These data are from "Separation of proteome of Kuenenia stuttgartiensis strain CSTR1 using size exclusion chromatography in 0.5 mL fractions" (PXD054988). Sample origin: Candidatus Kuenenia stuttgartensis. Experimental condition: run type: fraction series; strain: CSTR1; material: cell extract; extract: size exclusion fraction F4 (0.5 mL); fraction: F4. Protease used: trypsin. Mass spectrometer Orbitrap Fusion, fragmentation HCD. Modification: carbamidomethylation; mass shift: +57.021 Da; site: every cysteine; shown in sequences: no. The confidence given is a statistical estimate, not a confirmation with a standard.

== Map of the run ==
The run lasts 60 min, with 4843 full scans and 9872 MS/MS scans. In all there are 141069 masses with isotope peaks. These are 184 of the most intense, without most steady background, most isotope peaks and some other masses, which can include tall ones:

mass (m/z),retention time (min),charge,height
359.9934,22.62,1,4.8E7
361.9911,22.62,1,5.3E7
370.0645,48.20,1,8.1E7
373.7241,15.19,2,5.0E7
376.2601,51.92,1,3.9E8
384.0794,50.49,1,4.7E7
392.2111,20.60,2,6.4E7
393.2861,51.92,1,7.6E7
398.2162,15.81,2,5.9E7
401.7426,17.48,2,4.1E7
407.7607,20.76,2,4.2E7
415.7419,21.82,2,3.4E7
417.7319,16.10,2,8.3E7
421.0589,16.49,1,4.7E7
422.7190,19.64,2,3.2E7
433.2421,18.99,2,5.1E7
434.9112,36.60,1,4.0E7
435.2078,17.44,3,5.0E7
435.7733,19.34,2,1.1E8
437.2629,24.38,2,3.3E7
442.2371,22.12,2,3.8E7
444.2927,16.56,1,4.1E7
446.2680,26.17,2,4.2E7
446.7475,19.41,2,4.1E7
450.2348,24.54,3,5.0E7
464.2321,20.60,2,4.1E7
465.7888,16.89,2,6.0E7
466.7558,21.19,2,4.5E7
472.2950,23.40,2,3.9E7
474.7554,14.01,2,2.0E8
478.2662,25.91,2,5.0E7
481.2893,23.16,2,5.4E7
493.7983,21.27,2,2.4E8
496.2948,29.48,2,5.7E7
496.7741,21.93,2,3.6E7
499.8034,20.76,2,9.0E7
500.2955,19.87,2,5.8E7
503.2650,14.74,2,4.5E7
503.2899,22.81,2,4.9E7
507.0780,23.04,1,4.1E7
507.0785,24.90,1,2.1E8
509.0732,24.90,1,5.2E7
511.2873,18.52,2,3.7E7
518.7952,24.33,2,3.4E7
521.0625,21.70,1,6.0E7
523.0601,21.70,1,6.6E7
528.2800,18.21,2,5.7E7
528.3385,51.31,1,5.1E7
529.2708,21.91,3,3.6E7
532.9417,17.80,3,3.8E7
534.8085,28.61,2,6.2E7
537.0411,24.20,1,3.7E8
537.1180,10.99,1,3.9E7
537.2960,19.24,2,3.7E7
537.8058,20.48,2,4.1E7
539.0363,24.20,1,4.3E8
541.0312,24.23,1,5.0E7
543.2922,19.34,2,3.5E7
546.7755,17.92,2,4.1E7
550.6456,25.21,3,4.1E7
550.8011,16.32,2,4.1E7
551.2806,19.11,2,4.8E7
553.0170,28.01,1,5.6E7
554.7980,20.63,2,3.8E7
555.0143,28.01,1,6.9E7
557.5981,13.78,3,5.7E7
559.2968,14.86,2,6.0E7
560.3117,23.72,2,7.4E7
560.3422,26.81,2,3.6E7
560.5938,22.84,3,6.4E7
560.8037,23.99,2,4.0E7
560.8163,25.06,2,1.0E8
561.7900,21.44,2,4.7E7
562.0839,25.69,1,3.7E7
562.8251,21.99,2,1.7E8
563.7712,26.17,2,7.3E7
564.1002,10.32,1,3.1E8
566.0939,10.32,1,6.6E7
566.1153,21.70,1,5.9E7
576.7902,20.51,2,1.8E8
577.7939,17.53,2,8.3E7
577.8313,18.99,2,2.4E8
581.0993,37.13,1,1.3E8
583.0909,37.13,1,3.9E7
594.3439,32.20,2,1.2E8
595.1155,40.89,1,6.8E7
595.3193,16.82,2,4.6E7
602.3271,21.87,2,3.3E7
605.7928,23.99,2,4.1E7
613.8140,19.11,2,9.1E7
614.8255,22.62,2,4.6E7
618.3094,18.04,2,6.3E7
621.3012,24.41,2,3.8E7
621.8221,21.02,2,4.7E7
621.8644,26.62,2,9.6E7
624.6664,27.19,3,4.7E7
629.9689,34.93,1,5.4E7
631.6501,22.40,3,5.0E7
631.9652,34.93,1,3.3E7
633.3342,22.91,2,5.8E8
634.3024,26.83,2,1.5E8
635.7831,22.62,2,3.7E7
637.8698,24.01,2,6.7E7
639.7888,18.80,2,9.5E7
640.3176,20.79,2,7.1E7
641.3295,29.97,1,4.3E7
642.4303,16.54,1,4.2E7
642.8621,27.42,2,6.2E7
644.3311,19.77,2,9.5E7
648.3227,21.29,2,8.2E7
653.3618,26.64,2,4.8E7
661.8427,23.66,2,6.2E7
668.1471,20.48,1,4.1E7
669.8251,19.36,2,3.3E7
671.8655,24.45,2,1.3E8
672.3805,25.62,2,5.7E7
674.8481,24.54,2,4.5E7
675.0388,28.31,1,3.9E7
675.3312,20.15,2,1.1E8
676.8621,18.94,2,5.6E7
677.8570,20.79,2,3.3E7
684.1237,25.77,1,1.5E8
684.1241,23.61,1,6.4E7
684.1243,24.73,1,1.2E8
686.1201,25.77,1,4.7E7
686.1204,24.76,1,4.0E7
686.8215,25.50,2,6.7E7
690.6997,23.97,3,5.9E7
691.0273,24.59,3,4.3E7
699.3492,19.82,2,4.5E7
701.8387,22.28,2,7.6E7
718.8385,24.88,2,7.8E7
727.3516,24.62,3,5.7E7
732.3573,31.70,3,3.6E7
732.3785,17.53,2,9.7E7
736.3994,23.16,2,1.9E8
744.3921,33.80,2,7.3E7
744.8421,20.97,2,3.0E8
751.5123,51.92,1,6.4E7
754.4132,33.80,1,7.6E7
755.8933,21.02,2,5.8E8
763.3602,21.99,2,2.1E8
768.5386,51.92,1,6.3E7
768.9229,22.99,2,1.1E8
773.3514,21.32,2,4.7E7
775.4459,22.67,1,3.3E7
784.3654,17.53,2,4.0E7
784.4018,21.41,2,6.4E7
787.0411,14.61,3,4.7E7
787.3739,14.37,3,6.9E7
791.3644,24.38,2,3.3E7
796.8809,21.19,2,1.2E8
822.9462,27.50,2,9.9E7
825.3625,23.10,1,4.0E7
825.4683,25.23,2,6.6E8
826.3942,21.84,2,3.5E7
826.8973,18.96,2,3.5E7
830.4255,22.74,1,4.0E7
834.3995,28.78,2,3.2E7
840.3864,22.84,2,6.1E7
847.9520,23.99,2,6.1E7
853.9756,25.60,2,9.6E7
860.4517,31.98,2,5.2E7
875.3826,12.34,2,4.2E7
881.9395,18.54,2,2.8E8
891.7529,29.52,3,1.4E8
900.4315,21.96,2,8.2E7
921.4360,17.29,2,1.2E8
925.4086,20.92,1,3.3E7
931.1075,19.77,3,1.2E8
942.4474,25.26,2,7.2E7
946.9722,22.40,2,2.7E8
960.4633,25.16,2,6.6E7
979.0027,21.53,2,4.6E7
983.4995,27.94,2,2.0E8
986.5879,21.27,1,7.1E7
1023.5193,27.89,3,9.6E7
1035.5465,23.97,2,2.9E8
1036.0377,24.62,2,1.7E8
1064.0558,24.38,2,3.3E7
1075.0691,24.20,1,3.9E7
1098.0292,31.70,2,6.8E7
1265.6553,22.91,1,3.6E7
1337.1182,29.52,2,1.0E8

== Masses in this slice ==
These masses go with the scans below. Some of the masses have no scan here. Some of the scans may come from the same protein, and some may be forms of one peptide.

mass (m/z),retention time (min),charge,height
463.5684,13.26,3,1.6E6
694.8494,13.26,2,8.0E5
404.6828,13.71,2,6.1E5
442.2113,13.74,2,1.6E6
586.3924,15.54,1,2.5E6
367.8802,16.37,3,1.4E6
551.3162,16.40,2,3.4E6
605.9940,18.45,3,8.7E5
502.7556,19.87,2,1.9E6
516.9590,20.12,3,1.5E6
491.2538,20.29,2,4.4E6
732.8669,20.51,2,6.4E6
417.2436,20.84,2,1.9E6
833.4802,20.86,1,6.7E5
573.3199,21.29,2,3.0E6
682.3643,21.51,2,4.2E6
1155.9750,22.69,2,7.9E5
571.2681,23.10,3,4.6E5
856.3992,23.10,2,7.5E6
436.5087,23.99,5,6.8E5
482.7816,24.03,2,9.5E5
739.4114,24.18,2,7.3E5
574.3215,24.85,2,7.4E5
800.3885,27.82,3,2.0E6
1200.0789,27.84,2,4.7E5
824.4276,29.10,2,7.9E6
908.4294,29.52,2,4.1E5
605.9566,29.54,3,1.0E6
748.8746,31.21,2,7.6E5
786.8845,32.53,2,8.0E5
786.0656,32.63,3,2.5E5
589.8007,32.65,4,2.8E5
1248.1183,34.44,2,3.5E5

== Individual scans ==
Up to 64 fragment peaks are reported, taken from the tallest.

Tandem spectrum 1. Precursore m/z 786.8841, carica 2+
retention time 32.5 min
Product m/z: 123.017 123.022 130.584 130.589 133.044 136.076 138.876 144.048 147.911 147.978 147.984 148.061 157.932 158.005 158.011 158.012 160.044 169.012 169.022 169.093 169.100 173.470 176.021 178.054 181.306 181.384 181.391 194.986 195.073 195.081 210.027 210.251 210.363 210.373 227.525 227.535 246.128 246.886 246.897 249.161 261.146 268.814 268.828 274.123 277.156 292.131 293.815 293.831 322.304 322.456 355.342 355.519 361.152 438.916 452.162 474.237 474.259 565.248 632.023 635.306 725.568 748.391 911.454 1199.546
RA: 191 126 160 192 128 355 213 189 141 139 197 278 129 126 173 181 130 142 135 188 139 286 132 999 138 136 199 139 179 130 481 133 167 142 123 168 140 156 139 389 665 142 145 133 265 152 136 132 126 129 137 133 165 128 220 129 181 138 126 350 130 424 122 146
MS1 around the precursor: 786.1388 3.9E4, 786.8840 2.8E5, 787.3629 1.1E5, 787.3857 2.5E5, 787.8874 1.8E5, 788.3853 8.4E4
Best hit: YIETQIYQCILE
ID confidence: high
Source protein: ATP synthase gamma chain (atpG, A0A6G7GQ44, Kuenenia stuttgartiensis)
Ion assignments: 148.061 y1+, 261.146 y2+, 277.156 b2+, 635.306 b5+, 748.391 b6+, 911.454 b7+, 1199.546 b9+, 249.161 a2+, 452.162 internal YQC, 565.248 internal IYQC, 133.044 imm(C(cam)), 136.076 imm(Y)

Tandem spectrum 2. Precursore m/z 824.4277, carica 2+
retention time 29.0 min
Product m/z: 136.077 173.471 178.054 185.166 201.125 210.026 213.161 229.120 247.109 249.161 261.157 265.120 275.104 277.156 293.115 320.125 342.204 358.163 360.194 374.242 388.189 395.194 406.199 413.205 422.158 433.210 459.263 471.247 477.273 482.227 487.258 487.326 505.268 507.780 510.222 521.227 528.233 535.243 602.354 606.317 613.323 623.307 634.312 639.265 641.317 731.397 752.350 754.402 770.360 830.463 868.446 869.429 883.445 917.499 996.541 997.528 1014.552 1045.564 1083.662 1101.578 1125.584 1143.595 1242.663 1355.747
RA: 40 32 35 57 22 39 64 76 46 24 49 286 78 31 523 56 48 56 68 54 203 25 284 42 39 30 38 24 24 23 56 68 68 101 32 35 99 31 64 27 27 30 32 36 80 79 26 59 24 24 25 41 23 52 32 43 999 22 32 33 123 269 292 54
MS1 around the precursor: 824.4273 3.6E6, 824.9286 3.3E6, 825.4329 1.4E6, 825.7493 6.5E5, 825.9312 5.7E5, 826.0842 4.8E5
Best hit: EYIVEPSVEDILNK
ID confidence: high
Source protein: ATP synthase gamma chain (atpG, A0A6G7GQ44, Kuenenia stuttgartiensis)
Ion assignments: 261.157 y2+, 374.242 y3+, 487.326 y4+, 602.354 y5+, 731.397 y6+, 830.463 y7+, 917.499 y8+, 1014.552 y9+, 507.780 y9++, 1143.595 y10+, 1242.663 y11+, 1355.747 y12+, 293.115 b2+, 406.199 b3+, 505.268 b4+, 634.312 b5+, 996.541 y9-H2O+, 997.528 y9-NH3+, 1125.584 y10-H2O+, 613.323 y11-NH3++, 275.104 b2-H2O+, 388.189 b3-H2O+, 487.258 b4-H2O+, 265.120 a2+, 477.273 a4+, 606.317 a5+, 185.166 internal IV-CO, 201.125 internal VE-CO, 213.161 internal IV, 229.120 internal VE, 249.161 internal YI-CO, 277.156 internal YI, 342.204 internal IVE, 358.163 internal EDI, 413.205 internal VEPS, 471.247 internal EDIL, 528.233 internal PSVED, 641.317 internal PSVEDI, 136.077 imm(Y)

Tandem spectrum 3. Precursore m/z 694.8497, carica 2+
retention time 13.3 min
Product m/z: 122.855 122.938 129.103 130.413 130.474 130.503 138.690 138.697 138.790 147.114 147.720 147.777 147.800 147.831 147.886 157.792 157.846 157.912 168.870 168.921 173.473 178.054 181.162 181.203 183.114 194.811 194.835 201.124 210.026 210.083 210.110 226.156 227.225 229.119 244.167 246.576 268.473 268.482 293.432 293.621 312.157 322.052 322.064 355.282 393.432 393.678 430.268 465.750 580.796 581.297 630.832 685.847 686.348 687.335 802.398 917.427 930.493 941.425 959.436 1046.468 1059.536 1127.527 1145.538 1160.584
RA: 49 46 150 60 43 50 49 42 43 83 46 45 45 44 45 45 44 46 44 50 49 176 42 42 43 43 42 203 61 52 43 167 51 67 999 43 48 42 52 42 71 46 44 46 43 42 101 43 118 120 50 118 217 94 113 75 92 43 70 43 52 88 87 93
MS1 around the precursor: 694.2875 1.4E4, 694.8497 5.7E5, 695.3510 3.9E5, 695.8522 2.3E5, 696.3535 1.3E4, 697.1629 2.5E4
Best hit: EVTEKEQDSVPK
ID confidence: high
Source protein: Uncharacterized protein (KSMBR1_3706, A0A2C9CJT6, Kuenenia stuttgartiensis)
Ion assignments: 147.114 y1+, 244.167 y2+, 430.268 y4+, 802.398 y7+, 930.493 y8+, 465.750 y8++, 1059.536 y9+, 1160.584 y10+, 580.796 y10++, 229.119 b2+, 959.436 b8+, 1046.468 b9+, 1145.538 b10+, 129.103 y1-H2O+, 226.156 y2-H2O+, 312.157 b3-H2O+, 941.425 b8-H2O+, 1127.527 b10-H2O+, 201.124 a2+, 685.847 p-H2O++, 581.297 y10++ iso1

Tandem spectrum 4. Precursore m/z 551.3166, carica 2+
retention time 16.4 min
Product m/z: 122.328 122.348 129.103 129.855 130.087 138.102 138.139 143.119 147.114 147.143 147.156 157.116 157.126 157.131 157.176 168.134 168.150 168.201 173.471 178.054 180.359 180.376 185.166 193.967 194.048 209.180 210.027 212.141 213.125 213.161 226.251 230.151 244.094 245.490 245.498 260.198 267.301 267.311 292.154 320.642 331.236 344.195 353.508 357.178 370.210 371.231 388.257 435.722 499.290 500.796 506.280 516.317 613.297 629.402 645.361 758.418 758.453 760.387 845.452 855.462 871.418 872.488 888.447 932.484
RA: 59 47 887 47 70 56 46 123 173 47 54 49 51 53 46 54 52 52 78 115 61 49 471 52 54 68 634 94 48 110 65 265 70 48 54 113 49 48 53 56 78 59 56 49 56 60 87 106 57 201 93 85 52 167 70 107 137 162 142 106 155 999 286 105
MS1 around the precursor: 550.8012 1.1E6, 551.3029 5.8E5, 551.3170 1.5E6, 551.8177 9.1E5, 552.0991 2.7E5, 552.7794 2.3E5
Best hit: TKNELQQLK
ID confidence: high
Source protein: Uncharacterized protein (KSMBR1_3706, A0A2C9CJT6, Kuenenia stuttgartiensis)
Ion assignments: 147.114 y1+, 260.198 y2+, 388.257 y3+, 516.317 y4+, 629.402 y5+, 872.488 y7+, 500.796 y8++, 230.151 b2+, 344.195 b3+, 129.103 y1-H2O+, 130.087 y1-NH3+, 371.231 y3-NH3+, 499.290 y4-NH3+, 855.462 y7-NH3+, 212.141 b2-H2O+, 213.125 b2-NH3+, 357.178 internal NEL, 370.210 internal LQQ

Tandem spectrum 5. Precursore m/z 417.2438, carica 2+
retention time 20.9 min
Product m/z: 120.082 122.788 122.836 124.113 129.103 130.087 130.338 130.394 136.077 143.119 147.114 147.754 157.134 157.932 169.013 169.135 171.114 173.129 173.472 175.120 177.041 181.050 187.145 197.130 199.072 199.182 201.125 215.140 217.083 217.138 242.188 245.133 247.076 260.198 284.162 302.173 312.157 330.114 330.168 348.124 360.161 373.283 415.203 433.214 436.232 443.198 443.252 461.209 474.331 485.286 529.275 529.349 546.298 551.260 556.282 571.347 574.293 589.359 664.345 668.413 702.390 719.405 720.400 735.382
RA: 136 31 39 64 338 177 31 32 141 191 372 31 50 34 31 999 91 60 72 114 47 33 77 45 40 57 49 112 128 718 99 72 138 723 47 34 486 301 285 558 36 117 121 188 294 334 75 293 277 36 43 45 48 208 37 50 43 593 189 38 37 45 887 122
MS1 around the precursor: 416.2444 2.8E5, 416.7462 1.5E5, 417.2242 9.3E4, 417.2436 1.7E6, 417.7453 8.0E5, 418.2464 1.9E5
Best hit: IMDTIIK
ID confidence: high
Source protein: Uncharacterized protein (KSMBR1_3706, A0A2C9CJT6, Kuenenia stuttgartiensis)
Ion assignments: 147.114 y1+, 260.198 y2+, 373.283 y3+, 474.331 y4+, 589.359 y5+, 720.400 y6+, 245.133 b2+, 360.161 b3+, 461.209 b4+, 574.293 b5+, 129.103 y1-H2O+, 130.087 y1-NH3+, 242.188 y2-H2O+, 571.347 y5-H2O+, 702.390 y6-H2O+, 443.198 b4-H2O+, 556.282 b5-H2O+, 217.138 a2+, 433.214 a4+, 546.298 a5+, 187.145 internal TI-CO, 197.130 internal TI-H2O, 199.072 internal DT-H2O, 215.140 internal TI, 217.083 internal DT, 247.076 internal MD, 312.157 internal DTI-H2O, 330.114 internal MDT-H2O, 330.168 internal DTI, 348.124 internal MDT, 443.252 internal DTII

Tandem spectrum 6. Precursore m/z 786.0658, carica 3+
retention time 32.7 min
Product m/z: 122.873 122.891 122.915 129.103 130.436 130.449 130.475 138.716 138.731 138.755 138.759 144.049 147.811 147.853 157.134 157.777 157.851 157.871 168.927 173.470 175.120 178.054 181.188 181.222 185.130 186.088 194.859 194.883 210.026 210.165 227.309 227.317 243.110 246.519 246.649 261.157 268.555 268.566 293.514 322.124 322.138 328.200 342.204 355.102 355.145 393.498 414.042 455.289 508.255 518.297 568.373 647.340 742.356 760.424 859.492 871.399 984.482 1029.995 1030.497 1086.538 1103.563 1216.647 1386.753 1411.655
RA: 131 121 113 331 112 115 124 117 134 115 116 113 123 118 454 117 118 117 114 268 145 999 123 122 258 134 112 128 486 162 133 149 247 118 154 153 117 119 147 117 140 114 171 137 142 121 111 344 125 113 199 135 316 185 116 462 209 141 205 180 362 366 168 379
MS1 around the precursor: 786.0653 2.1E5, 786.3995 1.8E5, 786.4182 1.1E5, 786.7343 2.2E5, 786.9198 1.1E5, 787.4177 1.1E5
Best hit: AIIDKEFKPSNEIESFFADR
ID confidence: fairly high
Source protein: Uncharacterized protein (KSMBR1_3706, A0A2C9CJT6, Kuenenia stuttgartiensis)
Ion assignments: 175.120 y1+, 508.255 y4+, 742.356 y6+, 871.399 y7+, 984.482 y8+, 1411.655 y12+, 1029.995 y17++, 1086.538 y18++, 185.130 b2+, 157.134 a2+, 342.204 internal IID, 1030.497 y17++ iso1

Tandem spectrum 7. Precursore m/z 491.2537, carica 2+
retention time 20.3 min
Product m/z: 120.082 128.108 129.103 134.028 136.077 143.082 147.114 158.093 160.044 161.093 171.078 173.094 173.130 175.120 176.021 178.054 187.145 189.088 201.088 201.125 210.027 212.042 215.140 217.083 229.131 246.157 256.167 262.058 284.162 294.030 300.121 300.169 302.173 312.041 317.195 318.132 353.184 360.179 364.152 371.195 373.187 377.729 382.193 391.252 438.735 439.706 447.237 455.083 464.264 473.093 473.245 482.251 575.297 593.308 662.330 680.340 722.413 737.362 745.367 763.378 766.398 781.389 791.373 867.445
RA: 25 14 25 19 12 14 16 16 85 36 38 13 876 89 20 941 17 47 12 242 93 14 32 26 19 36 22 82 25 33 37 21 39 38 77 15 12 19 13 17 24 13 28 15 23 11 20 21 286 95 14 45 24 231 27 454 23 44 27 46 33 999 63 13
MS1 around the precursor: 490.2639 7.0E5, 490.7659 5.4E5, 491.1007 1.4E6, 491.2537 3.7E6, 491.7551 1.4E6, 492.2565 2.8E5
Best hit: SLTSEFAAR
ID confidence: high
Source protein: ATP synthase gamma chain (atpG, A0A6G7GQ44, Kuenenia stuttgartiensis)
Ion assignments: 175.120 y1+, 246.157 y2+, 317.195 y3+, 464.264 y4+, 593.308 y5+, 680.340 y6+, 781.389 y7+, 201.125 b2+, 302.173 b3+, 158.093 y1-NH3+, 229.131 y2-NH3+, 300.169 y3-NH3+, 447.237 y4-NH3+, 575.297 y5-H2O+, 662.330 y6-H2O+, 763.378 y7-H2O+, 382.193 y7-H2O++, 438.735 y8-H2O++, 284.162 b3-H2O+, 371.195 b4-H2O+, 173.130 a2+, 482.251 p-H2O++, 143.082 internal AA, 161.093 internal TS-CO, 171.078 internal TS-H2O, 187.145 internal LT-CO, 189.088 internal TS, 215.140 internal LT, 217.083 internal SE, 300.121 internal TSE-H2O, 318.132 internal TSE, 364.152 internal SEF, 120.082 imm(F)

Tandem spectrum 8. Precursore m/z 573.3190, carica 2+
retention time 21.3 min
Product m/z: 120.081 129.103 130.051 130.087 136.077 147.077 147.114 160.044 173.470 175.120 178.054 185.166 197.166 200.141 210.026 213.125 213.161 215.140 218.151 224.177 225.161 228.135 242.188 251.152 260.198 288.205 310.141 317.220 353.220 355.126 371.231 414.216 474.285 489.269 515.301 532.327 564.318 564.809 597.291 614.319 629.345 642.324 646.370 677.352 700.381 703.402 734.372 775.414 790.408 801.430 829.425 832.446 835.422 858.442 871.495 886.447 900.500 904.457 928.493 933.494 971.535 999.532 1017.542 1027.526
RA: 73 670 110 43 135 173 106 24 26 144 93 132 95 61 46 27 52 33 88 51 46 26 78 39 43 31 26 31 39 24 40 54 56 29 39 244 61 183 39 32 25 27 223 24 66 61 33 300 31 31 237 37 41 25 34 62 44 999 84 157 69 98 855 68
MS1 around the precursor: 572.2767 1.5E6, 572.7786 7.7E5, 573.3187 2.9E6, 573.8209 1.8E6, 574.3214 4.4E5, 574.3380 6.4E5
Best hit: KLEENPFIR
ID confidence: high
Source protein: Uncharacterized protein (kuste3943, Q1Q3X0, Kuenenia stuttgartiensis)
Ion assignments: 175.120 y1+, 288.205 y2+, 532.327 y4+, 646.370 y5+, 775.414 y6+, 904.457 y7+, 1017.542 y8+, 242.188 b2+, 371.231 b3+, 614.319 b5+, 858.442 b7+, 515.301 y4-NH3+, 629.345 y5-NH3+, 886.447 y7-H2O+, 999.532 y8-H2O+, 224.177 b2-H2O+, 225.161 b2-NH3+, 353.220 b3-H2O+, 597.291 b5-NH3+, 564.318 p-H2O++, 564.809 p-NH3++, 120.081 imm(F)

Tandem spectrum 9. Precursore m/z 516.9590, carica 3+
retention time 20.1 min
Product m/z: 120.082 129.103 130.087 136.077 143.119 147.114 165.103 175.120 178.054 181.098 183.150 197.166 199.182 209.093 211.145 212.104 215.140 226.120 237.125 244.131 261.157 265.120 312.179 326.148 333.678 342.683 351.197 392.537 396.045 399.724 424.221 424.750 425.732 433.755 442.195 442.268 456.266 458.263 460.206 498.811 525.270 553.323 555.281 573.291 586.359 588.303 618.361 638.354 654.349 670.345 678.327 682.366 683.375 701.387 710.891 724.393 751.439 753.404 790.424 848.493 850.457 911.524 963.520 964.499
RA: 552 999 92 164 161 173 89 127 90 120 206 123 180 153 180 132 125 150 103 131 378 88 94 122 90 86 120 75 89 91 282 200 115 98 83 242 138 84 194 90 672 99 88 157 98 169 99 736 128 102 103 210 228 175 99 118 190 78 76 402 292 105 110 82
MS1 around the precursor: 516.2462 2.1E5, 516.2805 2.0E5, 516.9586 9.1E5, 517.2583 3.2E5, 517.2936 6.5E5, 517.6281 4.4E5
Best hit: KLSEKDPLITYNK
ID confidence: high
Source protein: Uncharacterized protein (kuste3943, Q1Q3X0, Kuenenia stuttgartiensis)
Ion assignments: 147.114 y1+, 261.157 y2+, 424.221 y3+, 525.270 y4+, 638.354 y5+, 751.439 y6+, 848.493 y7+, 424.750 y7++, 963.520 y8+, 654.349 y11++, 710.891 y12++, 458.263 b4+, 586.359 b5+, 701.387 b6+, 351.197 b6++, 399.724 b7++, 911.524 b8+, 456.266 b8++, 129.103 y1-H2O+, 130.087 y1-NH3+, 244.131 y2-NH3+, 683.375 b6-H2O+, 342.683 b6-NH3++, 183.150 internal PL-CO, 211.145 internal PL, 215.140 internal IT, 237.125 internal TY-CO, 265.120 internal TY, 460.206 internal SEKD, 136.077 imm(Y)
Probably co-isolated: EPFPNNPAEQLHR, 3+, precursor 516.92. Ions: 175.120 y1+, 312.179 y2+, 553.323 y4+, 682.366 y5+, 753.404 y6+, 850.457 y7+, 964.499 y8+

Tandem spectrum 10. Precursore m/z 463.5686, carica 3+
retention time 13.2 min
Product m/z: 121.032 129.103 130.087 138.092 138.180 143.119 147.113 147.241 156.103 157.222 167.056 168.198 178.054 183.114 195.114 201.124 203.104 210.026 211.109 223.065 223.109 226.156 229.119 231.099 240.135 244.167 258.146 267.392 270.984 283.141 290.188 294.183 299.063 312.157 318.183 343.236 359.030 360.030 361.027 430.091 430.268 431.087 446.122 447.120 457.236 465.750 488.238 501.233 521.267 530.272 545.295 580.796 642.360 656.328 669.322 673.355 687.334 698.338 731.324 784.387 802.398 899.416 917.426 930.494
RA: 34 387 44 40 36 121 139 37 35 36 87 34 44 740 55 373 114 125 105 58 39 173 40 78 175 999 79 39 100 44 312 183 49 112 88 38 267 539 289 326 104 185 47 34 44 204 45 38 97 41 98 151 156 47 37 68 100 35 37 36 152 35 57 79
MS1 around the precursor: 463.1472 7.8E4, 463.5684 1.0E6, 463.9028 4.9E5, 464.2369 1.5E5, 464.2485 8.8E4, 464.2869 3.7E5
The same neutral mass as scan 3, in a different charge state and at about the same time. Recurring here: that scan's b2+, y1+, y2+, y4+, y7+, y8+, y8++ and y10++.
Best hit: EVTEKEQDSVPK
ID confidence: high
Source protein: Uncharacterized protein (KSMBR1_3706, A0A2C9CJT6, Kuenenia stuttgartiensis)
Ion assignments: 147.113 y1+, 244.167 y2+, 343.236 y3+, 430.268 y4+, 545.295 y5+, 673.355 y6+, 802.398 y7+, 930.494 y8+, 465.750 y8++, 530.272 y9++, 580.796 y10++, 229.119 b2+, 129.103 y1-H2O+, 130.087 y1-NH3+, 226.156 y2-H2O+, 656.328 y6-NH3+, 784.387 y7-H2O+, 457.236 y8-NH3++, 521.267 y9-H2O++, 211.109 b2-H2O+, 312.157 b3-H2O+, 698.338 b6-H2O+, 201.124 a2+, 488.238 internal TEKE, 501.233 internal KEQD

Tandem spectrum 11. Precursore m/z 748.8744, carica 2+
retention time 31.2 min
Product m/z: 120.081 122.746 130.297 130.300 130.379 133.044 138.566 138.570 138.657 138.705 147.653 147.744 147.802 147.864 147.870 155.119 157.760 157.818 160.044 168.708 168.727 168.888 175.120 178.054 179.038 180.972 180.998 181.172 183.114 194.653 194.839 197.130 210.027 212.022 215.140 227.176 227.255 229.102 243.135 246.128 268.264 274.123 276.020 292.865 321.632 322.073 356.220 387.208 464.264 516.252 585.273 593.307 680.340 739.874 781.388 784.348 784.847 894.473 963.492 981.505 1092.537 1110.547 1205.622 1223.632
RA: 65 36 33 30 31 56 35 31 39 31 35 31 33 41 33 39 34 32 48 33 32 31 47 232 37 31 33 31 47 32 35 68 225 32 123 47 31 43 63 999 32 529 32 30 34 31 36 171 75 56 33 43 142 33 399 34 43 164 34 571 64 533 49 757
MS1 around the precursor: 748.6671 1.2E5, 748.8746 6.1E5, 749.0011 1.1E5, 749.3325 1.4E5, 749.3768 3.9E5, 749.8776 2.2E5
Against scan 7, the neutral mass is about 515.24 Da heavier. The peaks in common include that scan's y1+, y4+, y5+, y6+ and y7+.
Best hit: CILESLTSEFAAR
ID confidence: high
Source protein: ATP synthase gamma chain (atpG, A0A6G7GQ44, Kuenenia stuttgartiensis)
Ion assignments: 175.120 y1+, 464.264 y4+, 593.307 y5+, 680.340 y6+, 781.388 y7+, 894.473 y8+, 981.505 y9+, 1110.547 y10+, 1223.632 y11+, 274.123 b2+, 387.208 b3+, 516.252 b4+, 963.492 y9-H2O+, 1092.537 y10-H2O+, 1205.622 y11-H2O+, 585.273 b5-H2O+, 133.044 a1+, 246.128 a2+, 739.874 p-H2O++, 197.130 internal LT-H2O, 215.140 internal LT, 227.176 internal IL, 243.135 internal LE, 356.220 internal ILE, 120.081 imm(F)

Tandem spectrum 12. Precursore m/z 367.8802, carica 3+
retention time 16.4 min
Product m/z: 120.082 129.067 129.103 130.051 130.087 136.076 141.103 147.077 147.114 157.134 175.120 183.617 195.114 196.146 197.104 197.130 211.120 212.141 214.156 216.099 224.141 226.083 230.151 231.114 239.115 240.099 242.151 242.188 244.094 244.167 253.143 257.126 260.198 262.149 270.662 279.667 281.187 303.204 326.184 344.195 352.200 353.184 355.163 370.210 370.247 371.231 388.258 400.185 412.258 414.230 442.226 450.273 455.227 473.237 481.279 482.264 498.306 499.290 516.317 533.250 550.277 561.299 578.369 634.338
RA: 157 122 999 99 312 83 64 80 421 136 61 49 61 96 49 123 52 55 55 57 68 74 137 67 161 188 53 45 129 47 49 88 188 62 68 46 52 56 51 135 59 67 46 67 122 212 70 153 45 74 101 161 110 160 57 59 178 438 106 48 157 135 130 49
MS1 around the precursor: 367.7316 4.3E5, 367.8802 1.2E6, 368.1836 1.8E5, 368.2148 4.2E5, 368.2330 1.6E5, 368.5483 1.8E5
Same neutral mass as scan 4, in a different charge state and at about the same time. Shared peaks include that scan's b2+, b3+, y1+, y2+, y3+ and y4+.
Best hit: TKNELQQLK
ID confidence: high
Source protein: Uncharacterized protein (KSMBR1_3706, A0A2C9CJT6, Kuenenia stuttgartiensis)
Ion assignments: 147.114 y1+, 260.198 y2+, 388.258 y3+, 516.317 y4+, 230.151 b2+, 344.195 b3+, 473.237 b4+, 129.103 y1-H2O+, 130.087 y1-NH3+, 242.188 y2-H2O+, 370.247 y3-H2O+, 371.231 y3-NH3+, 498.306 y4-H2O+, 499.290 y4-NH3+, 212.141 b2-H2O+, 326.184 b3-H2O+, 455.227 b4-H2O+, 370.210 internal LQQ

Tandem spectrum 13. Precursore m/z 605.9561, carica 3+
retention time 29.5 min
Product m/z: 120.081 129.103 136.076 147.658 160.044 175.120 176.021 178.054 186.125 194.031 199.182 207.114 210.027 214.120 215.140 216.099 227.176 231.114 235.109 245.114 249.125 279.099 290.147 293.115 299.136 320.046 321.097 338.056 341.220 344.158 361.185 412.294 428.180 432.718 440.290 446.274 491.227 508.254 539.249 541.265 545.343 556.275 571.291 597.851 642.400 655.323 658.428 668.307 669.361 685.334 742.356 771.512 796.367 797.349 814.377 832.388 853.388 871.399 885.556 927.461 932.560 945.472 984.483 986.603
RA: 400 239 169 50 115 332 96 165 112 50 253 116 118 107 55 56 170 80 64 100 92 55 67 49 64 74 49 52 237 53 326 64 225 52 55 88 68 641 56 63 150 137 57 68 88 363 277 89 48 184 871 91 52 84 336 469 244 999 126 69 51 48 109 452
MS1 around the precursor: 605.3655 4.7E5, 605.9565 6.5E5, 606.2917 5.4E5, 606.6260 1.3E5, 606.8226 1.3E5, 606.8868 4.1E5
Against scan 6, this peptide measures about 540.33 Da lighter. Recurring here: that scan's y1+, y4+, y6+, y7+ and y8+.
Best hit: EFKPSNEIESFFADR
ID confidence: high
Source protein: Uncharacterized protein (KSMBR1_3706, A0A2C9CJT6, Kuenenia stuttgartiensis)
Ion assignments: 175.120 y1+, 290.147 y2+, 361.185 y3+, 508.254 y4+, 655.323 y5+, 742.356 y6+, 871.399 y7+, 984.483 y8+, 832.388 b7+, 945.472 b8+, 344.158 y3-NH3+, 491.227 y4-NH3+, 853.388 y7-H2O+, 571.291 b5-H2O+, 685.334 b6-H2O+, 814.377 b7-H2O+, 927.461 b8-H2O+, 249.125 a2+, 207.114 internal SF-CO, 235.109 internal SF, 299.136 internal PSN, 428.180 internal PSNE, 541.265 internal PSNEI, 120.081 imm(F)

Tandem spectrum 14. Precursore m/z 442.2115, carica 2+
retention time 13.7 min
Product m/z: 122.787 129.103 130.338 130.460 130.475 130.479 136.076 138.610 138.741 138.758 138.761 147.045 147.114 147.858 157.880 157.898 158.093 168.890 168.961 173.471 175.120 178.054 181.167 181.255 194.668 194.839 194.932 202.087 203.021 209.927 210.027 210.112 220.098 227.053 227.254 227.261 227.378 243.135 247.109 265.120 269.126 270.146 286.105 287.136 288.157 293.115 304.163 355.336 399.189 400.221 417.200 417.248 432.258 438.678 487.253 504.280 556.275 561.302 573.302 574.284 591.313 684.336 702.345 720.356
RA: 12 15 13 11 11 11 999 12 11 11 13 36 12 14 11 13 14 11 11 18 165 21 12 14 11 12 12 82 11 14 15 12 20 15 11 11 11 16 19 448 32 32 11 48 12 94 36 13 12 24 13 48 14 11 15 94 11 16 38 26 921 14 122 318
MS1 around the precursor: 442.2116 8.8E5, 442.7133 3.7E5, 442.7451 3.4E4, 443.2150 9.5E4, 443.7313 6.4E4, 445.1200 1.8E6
Best hit: YESSLER
ID confidence: high
Source protein: Uncharacterized protein (KSMBR1_3706, A0A2C9CJT6, Kuenenia stuttgartiensis)
Ion assignments: 175.120 y1+, 304.163 y2+, 417.248 y3+, 504.280 y4+, 591.313 y5+, 720.356 y6+, 293.115 b2+, 158.093 y1-NH3+, 287.136 y2-NH3+, 400.221 y3-NH3+, 487.253 y4-NH3+, 573.302 y5-H2O+, 574.284 y5-NH3+, 702.345 y6-H2O+, 265.120 a2+, 243.135 internal LE, 270.146 internal SSL-H2O, 288.157 internal SSL, 417.200 internal ESSL, 136.076 imm(Y)

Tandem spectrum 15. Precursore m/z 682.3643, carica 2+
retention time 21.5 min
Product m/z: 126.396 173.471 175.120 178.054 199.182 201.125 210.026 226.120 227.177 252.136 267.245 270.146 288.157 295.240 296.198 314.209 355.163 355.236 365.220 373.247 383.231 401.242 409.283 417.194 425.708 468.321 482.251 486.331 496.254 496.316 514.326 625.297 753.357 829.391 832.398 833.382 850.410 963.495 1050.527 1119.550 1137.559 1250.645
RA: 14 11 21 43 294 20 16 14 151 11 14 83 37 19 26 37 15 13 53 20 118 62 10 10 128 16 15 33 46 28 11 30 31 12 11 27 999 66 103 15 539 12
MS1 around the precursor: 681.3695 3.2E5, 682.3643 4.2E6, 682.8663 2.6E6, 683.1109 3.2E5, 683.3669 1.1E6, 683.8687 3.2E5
Best hit: LISSLPQESAYR
ID confidence: high
Source protein: ATP synthase gamma chain (atpG, A0A6G7GQ44, Kuenenia stuttgartiensis)
Ion assignments: 175.120 y1+, 496.254 y4+, 625.297 y5+, 753.357 y6+, 850.410 y7+, 425.708 y7++, 963.495 y8+, 482.251 y8++, 1050.527 y9+, 1137.559 y10+, 1250.645 y11+, 227.177 b2+, 314.209 b3+, 401.242 b4+, 514.326 b5+, 832.398 y7-H2O+, 833.382 y7-NH3+, 417.194 y7-NH3++, 1119.550 y10-H2O+, 296.198 b3-H2O+, 383.231 b4-H2O+, 496.316 b5-H2O+, 199.182 a2+, 373.247 a4+, 486.331 a5+, 201.125 internal IS, 226.120 internal PQ, 270.146 internal ISS-H2O, 288.157 internal ISS, 355.163 internal PQE

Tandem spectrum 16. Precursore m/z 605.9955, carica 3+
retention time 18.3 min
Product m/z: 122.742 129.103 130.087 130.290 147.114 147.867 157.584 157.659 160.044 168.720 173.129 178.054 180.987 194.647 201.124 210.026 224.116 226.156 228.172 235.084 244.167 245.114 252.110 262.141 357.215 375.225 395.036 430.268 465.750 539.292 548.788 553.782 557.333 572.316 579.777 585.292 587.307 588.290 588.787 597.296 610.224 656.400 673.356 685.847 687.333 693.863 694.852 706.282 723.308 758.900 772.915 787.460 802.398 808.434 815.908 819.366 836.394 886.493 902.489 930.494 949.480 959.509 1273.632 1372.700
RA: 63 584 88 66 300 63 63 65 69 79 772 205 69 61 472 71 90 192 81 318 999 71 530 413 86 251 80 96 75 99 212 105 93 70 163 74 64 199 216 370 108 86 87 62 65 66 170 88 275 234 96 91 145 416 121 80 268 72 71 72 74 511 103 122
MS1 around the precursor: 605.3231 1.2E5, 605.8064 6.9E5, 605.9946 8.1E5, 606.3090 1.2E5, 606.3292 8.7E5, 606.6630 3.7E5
Against scan 3, the neutral mass is about 427.28 Da heavier. Recurring here: scan 3's y1+, y2+, y4+, y7+, y8+ and y8++. Moved by the same mass: that scan's b2+ to 656.400 (b6+ here).
Best hit: TVVKEVTEKEQDSVPK
ID confidence: high
Source protein: Uncharacterized protein (KSMBR1_3706, A0A2C9CJT6, Kuenenia stuttgartiensis)
Ion assignments: 147.114 y1+, 244.167 y2+, 430.268 y4+, 673.356 y6+, 802.398 y7+, 930.494 y8+, 465.750 y8++, 694.852 y12++, 758.900 y13++, 808.434 y14++, 539.292 y14+++, 201.124 b2+, 557.333 b5+, 656.400 b6+, 886.493 b8+, 572.316 b10++, 693.863 b12++, 129.103 y1-H2O+, 130.087 y1-NH3+, 226.156 y2-H2O+, 685.847 y12-H2O++, 173.129 a2+, 357.215 internal VKE

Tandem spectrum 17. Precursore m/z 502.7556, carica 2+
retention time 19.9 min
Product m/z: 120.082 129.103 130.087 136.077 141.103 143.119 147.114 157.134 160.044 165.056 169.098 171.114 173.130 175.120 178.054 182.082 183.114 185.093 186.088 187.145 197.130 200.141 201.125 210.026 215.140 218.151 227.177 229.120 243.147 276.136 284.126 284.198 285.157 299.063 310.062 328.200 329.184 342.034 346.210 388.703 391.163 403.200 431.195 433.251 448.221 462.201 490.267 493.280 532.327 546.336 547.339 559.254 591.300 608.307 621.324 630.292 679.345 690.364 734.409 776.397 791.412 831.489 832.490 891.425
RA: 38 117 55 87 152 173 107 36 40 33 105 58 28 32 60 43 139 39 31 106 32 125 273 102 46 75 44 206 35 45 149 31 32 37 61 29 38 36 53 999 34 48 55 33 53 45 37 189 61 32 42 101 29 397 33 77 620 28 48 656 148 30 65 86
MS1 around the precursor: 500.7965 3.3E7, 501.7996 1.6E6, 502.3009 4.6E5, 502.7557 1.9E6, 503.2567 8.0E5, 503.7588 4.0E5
Best hit: IDPADFQAK
ID confidence: high
Source protein: Uncharacterized protein (kuste3943, Q1Q3X0, Kuenenia stuttgartiensis)
Ion assignments: 147.114 y1+, 218.151 y2+, 346.210 y3+, 493.280 y4+, 608.307 y5+, 679.345 y6+, 776.397 y7+, 388.703 y7++, 891.425 y8+, 229.120 b2+, 129.103 y1-H2O+, 130.087 y1-NH3+, 200.141 y2-H2O+, 328.200 y3-H2O+, 329.184 y3-NH3+, 201.125 a2+, 141.103 internal PA-CO, 169.098 internal PA, 276.136 internal FQ, 284.126 internal DPA, 391.163 internal DFQ, 431.195 internal PADF, 462.201 internal ADFQ, 559.254 internal PADFQ, 630.292 internal PADFQA, 120.082 imm(F)

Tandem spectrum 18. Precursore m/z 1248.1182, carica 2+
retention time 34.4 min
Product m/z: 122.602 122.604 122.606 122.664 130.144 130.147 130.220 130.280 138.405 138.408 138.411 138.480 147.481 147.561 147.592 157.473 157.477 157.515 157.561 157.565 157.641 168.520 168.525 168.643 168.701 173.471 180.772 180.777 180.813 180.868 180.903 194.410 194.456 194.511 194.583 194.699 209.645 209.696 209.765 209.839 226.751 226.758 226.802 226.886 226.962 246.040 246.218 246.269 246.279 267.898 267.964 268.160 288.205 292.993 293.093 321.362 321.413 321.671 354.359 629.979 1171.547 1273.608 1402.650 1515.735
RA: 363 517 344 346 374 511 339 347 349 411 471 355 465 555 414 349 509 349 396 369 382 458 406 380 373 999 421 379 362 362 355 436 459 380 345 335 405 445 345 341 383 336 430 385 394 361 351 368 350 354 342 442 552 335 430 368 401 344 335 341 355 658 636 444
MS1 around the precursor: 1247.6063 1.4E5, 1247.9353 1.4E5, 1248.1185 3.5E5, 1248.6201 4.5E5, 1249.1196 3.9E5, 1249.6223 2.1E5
Best hit: YIFSNEILIEGENIDDLNDLR
ID confidence: low
Source protein: Uncharacterized protein (KSMBR1_3706, A0A2C9CJT6, Kuenenia stuttgartiensis), if the peptide is right
Ion assignments: 288.205 y2+, 1273.608 y11+, 1402.650 y12+, 1515.735 y13+

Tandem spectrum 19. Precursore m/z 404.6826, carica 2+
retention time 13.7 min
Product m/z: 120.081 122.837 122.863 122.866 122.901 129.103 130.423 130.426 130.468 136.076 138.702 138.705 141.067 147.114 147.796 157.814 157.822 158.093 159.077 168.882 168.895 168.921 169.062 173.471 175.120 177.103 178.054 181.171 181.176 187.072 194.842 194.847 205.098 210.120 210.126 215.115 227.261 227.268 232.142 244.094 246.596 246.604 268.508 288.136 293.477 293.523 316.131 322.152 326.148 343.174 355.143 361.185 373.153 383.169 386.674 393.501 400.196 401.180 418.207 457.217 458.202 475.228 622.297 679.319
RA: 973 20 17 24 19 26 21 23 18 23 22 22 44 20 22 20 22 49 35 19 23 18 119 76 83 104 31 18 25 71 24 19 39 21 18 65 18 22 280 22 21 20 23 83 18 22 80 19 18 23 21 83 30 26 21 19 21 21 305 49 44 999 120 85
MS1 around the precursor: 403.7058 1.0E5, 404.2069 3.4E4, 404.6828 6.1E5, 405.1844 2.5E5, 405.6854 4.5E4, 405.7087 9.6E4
Best hit: EGFGGEGR
ID confidence: high
Source protein: ATP synthase gamma chain (atpG, A0A6G7GQ44, Kuenenia stuttgartiensis)
Ion assignments: 175.120 y1+, 232.142 y2+, 361.185 y3+, 418.207 y4+, 475.228 y5+, 622.297 y6+, 679.319 y7+, 187.072 b2+, 158.093 y1-NH3+, 215.115 y2-NH3+, 343.174 y3-H2O+, 400.196 y4-H2O+, 401.180 y4-NH3+, 457.217 y5-H2O+, 458.202 y5-NH3+, 169.062 b2-H2O+, 316.131 b3-H2O+, 373.153 b4-H2O+, 159.077 a2+, 177.103 internal GF-CO, 205.098 internal GF, 244.094 internal GGE, 120.081 imm(F)

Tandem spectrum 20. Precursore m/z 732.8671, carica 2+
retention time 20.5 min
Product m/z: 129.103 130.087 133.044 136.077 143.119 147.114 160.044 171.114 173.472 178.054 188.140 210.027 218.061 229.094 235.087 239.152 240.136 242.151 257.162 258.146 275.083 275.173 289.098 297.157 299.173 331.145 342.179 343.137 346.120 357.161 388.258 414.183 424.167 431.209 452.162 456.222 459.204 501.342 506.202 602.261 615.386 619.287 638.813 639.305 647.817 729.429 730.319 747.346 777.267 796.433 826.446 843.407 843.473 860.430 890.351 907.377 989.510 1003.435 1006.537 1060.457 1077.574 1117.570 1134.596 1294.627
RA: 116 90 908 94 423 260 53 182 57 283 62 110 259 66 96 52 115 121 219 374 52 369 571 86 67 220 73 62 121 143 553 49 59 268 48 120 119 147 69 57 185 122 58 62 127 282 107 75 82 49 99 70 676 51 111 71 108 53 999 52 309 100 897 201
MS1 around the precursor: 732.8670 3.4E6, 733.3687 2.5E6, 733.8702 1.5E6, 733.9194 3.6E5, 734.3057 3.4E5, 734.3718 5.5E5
Best hit: GLCGAYNNNIIQK
ID confidence: high
Source protein: ATP synthase gamma chain (atpG, A0A6G7GQ44, Kuenenia stuttgartiensis)
Ion assignments: 147.114 y1+, 275.173 y2+, 388.258 y3+, 501.342 y4+, 615.386 y5+, 729.429 y6+, 843.473 y7+, 1006.537 y8+, 1077.574 y9+, 1134.596 y10+, 1294.627 y11+, 647.817 y11++, 171.114 b2+, 331.145 b3+, 459.204 b5+, 129.103 y1-H2O+, 130.087 y1-NH3+, 257.162 y2-H2O+, 258.146 y2-NH3+, 826.446 y7-NH3+, 989.510 y8-NH3+, 1117.570 y10-NH3+, 639.305 y11-NH3++, 1060.457 b10-NH3+, 143.119 a2+, 431.209 a5+, 218.061 internal CG, 229.094 internal NN, 242.151 internal IQ, 289.098 internal CGA, 342.179 internal NNI, 343.137 internal NNN, 452.162 internal CGAY, 456.222 internal NNNI, 506.202 internal YNNN, 133.044 imm(C(cam)), 136.077 imm(Y)

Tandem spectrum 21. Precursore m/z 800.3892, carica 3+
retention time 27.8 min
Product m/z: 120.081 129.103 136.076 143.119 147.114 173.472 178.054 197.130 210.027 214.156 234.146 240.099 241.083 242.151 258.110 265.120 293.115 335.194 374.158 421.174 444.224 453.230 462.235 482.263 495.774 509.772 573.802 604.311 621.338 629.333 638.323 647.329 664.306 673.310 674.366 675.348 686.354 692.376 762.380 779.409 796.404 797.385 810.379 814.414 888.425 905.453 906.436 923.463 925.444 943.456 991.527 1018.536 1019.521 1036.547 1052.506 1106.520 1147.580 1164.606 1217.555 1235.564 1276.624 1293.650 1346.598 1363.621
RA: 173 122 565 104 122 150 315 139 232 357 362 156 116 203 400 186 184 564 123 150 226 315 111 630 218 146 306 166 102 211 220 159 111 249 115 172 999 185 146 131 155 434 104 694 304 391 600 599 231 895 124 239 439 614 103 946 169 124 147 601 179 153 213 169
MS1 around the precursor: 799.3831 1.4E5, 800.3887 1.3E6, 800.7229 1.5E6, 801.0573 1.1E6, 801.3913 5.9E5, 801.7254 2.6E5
Best hit: QIIEHASSGIQEYEQGFFTSK
ID confidence: high
Source protein: Uncharacterized protein (KSMBR1_3706, A0A2C9CJT6, Kuenenia stuttgartiensis)
Ion assignments: 147.114 y1+, 234.146 y2+, 335.194 y3+, 482.263 y4+, 629.333 y5+, 686.354 y6+, 814.414 y7+, 943.456 y8+, 1106.520 y9+, 1235.564 y10+, 1363.621 y11+, 242.151 b2+, 621.338 b5+, 692.376 b6+, 779.409 b7+, 923.463 b9+, 462.235 b9++, 1036.547 b10+, 1164.606 b11+, 1293.650 b12+, 647.329 b12++, 129.103 y1-H2O+, 796.404 y7-H2O+, 797.385 y7-NH3+, 925.444 y8-H2O+, 1217.555 y10-H2O+, 1346.598 y11-NH3+, 673.310 y11-H2O++, 604.311 b5-NH3+, 674.366 b6-H2O+, 675.348 b6-NH3+, 762.380 b7-NH3+, 905.453 b9-H2O+, 906.436 b9-NH3+, 453.230 b9-H2O++, 1018.536 b10-H2O+, 1019.521 b10-NH3+, 509.772 b10-H2O++, 1147.580 b11-NH3+, 573.802 b11-H2O++, 1276.624 b12-NH3+, 638.323 b12-H2O++, 214.156 a2+, 240.099 internal QE-H2O, 258.110 internal QE, 265.120 internal EY-CO, 293.115 internal EY, 421.174 internal QEY, 120.081 imm(F), 136.076 imm(Y)

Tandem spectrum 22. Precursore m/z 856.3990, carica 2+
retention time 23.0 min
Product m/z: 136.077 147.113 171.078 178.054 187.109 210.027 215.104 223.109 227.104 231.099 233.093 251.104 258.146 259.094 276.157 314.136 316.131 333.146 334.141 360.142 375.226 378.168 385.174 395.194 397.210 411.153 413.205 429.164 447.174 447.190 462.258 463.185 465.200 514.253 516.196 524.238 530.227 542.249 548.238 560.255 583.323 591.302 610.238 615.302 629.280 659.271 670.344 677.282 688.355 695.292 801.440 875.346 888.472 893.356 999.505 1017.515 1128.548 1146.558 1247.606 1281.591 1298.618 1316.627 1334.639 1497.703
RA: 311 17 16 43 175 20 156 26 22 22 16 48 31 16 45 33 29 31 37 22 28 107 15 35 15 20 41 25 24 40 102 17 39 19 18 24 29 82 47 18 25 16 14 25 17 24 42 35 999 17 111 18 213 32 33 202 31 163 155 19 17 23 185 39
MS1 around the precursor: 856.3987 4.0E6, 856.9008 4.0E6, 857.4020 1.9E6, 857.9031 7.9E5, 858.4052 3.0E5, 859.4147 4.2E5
Best hit: DVYSTEESIPESVEK
ID confidence: high
Source protein: ATP synthase gamma chain (atpG, A0A6G7GQ44, Kuenenia stuttgartiensis)
Ion assignments: 147.113 y1+, 276.157 y2+, 375.226 y3+, 462.258 y4+, 591.302 y5+, 688.355 y6+, 801.440 y7+, 888.472 y8+, 1017.515 y9+, 1146.558 y10+, 1247.606 y11+, 1334.639 y12+, 1497.703 y13+, 215.104 b2+, 378.168 b3+, 465.200 b4+, 695.292 b6+, 258.146 y2-H2O+, 670.344 y6-H2O+, 999.505 y9-H2O+, 1128.548 y10-H2O+, 615.302 y11-H2O++, 1316.627 y12-H2O+, 447.190 b4-H2O+, 548.238 b5-H2O+, 677.282 b6-H2O+, 893.356 b8-H2O+, 187.109 a2+, 223.109 internal YS-CO, 227.104 internal PE, 231.099 internal TE, 233.093 internal YS-H2O, 251.104 internal YS, 259.094 internal EE, 314.136 internal PES, 360.142 internal TEE, 413.205 internal PESV, 447.174 internal STEE, 542.249 internal PESVE, 136.077 imm(Y)

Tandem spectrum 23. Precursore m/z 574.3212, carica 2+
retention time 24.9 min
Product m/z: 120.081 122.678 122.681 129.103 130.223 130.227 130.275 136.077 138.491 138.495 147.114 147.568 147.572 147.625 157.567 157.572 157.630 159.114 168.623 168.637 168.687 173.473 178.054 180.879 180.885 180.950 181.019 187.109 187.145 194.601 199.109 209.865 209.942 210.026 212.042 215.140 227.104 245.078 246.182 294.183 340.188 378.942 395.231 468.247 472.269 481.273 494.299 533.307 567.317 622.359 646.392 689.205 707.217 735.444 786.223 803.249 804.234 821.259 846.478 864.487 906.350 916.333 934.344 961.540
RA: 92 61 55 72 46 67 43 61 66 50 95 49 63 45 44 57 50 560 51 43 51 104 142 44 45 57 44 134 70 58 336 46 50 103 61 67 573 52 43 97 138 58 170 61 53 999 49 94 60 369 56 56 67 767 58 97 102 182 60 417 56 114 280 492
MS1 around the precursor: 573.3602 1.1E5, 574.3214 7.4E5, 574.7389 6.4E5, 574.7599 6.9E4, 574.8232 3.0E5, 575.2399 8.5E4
Best hit: SVPELGAVTFK
ID confidence: high
Source protein: Putative glutamate dehydrogenase (NAD(P)(+)) (KsCSTR_14430, Q1Q1B2, Kuenenia stuttgartiensis)
Ion assignments: 147.114 y1+, 294.183 y2+, 395.231 y3+, 494.299 y4+, 622.359 y6+, 735.444 y7+, 864.487 y8+, 961.540 y9+, 481.273 y9++, 187.109 b2+, 129.103 y1-H2O+, 846.478 y8-H2O+, 472.269 y9-H2O++, 159.114 a2+, 199.109 internal PE-CO, 227.104 internal PE, 340.188 internal PEL, 468.247 internal PELGA, 567.317 internal PELGAV, 120.081 imm(F)

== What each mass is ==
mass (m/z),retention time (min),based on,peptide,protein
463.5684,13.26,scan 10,EVTEKEQDSVPK,Uncharacterized protein (A0A2C9CJT6)
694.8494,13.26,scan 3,EVTEKEQDSVPK,Uncharacterized protein (A0A2C9CJT6)
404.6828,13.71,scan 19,EGFGGEGR,atpG
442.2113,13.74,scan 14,YESSLER,Uncharacterized protein (A0A2C9CJT6)
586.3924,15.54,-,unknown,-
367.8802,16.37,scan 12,TKNELQQLK,Uncharacterized protein (A0A2C9CJT6)
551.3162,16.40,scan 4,TKNELQQLK,Uncharacterized protein (A0A2C9CJT6)
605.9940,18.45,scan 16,TVVKEVTEKEQDSVPK,Uncharacterized protein (A0A2C9CJT6)
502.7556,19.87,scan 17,IDPADFQAK,Uncharacterized protein (Q1Q3X0)
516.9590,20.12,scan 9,KLSEKDPLITYNK,Uncharacterized protein (Q1Q3X0)
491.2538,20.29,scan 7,SLTSEFAAR,atpG
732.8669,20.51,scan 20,GLCGAYNNNIIQK,atpG
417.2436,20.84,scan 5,IMDTIIK,Uncharacterized protein (A0A2C9CJT6)
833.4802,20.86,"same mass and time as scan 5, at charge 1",IMDTIIK,Uncharacterized protein (A0A2C9CJT6)
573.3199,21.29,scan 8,KLEENPFIR,Uncharacterized protein (Q1Q3X0)
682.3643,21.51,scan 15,LISSLPQESAYR,atpG
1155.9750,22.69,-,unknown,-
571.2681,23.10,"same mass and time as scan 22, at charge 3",DVYSTEESIPESVEK,atpG
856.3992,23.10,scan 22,DVYSTEESIPESVEK,atpG
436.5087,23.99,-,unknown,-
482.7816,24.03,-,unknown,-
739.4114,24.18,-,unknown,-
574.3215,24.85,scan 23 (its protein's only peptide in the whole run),SVPELGAVTFK,Putative glutamate dehydrogenase (NAD(P)(+)) (Q1Q1B2) (rests on one peptide)
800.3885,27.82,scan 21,QIIEHASSGIQEYEQGFFTSK,Uncharacterized protein (A0A2C9CJT6)
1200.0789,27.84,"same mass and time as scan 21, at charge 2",QIIEHASSGIQEYEQGFFTSK,Uncharacterized protein (A0A2C9CJT6)
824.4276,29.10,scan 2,EYIVEPSVEDILNK,atpG
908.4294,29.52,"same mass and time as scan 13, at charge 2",EFKPSNEIESFFADR,Uncharacterized protein (A0A2C9CJT6)
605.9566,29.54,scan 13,EFKPSNEIESFFADR,Uncharacterized protein (A0A2C9CJT6)
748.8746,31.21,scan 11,CILESLTSEFAAR,atpG
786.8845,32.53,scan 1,YIETQIYQCILE,atpG
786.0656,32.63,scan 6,AIIDKEFKPSNEIESFFADR,Uncharacterized protein (A0A2C9CJT6)
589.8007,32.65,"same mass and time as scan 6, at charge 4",AIIDKEFKPSNEIESFFADR,Uncharacterized protein (A0A2C9CJT6)
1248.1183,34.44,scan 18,YIFSNEILIEGENIDDLNDLR (uncertain),"Uncharacterized protein (A0A2C9CJT6), if the peptide is right"

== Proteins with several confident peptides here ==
- Scans 1, 2, 7, 11, 15, 19, 20 and 22: 8 peptides of ATP synthase gamma chain (atpG, A0A6G7GQ44, Kuenenia stuttgartiensis). These scans cover residues 56-67, 89-101, 131-145, 196-203, 207-220 and 225-245 of its 290 residues.
- Scans 3, 4, 5, 6, 10, 12, 13, 14, 16 and 21: 8 peptides of Uncharacterized protein (KSMBR1_3706, A0A2C9CJT6, Kuenenia stuttgartiensis). These scans cover residues 26-32, 38-53, 81-100, 117-137, 140-148 and 165-171 of its 199 residues. Scan 18 may belong here too.
- Scans 8, 9 and 17: 3 peptides of Uncharacterized protein (kuste3943, Q1Q3X0, Kuenenia stuttgartiensis). These scans cover residues 55-76 and 135-143 of its 193 residues.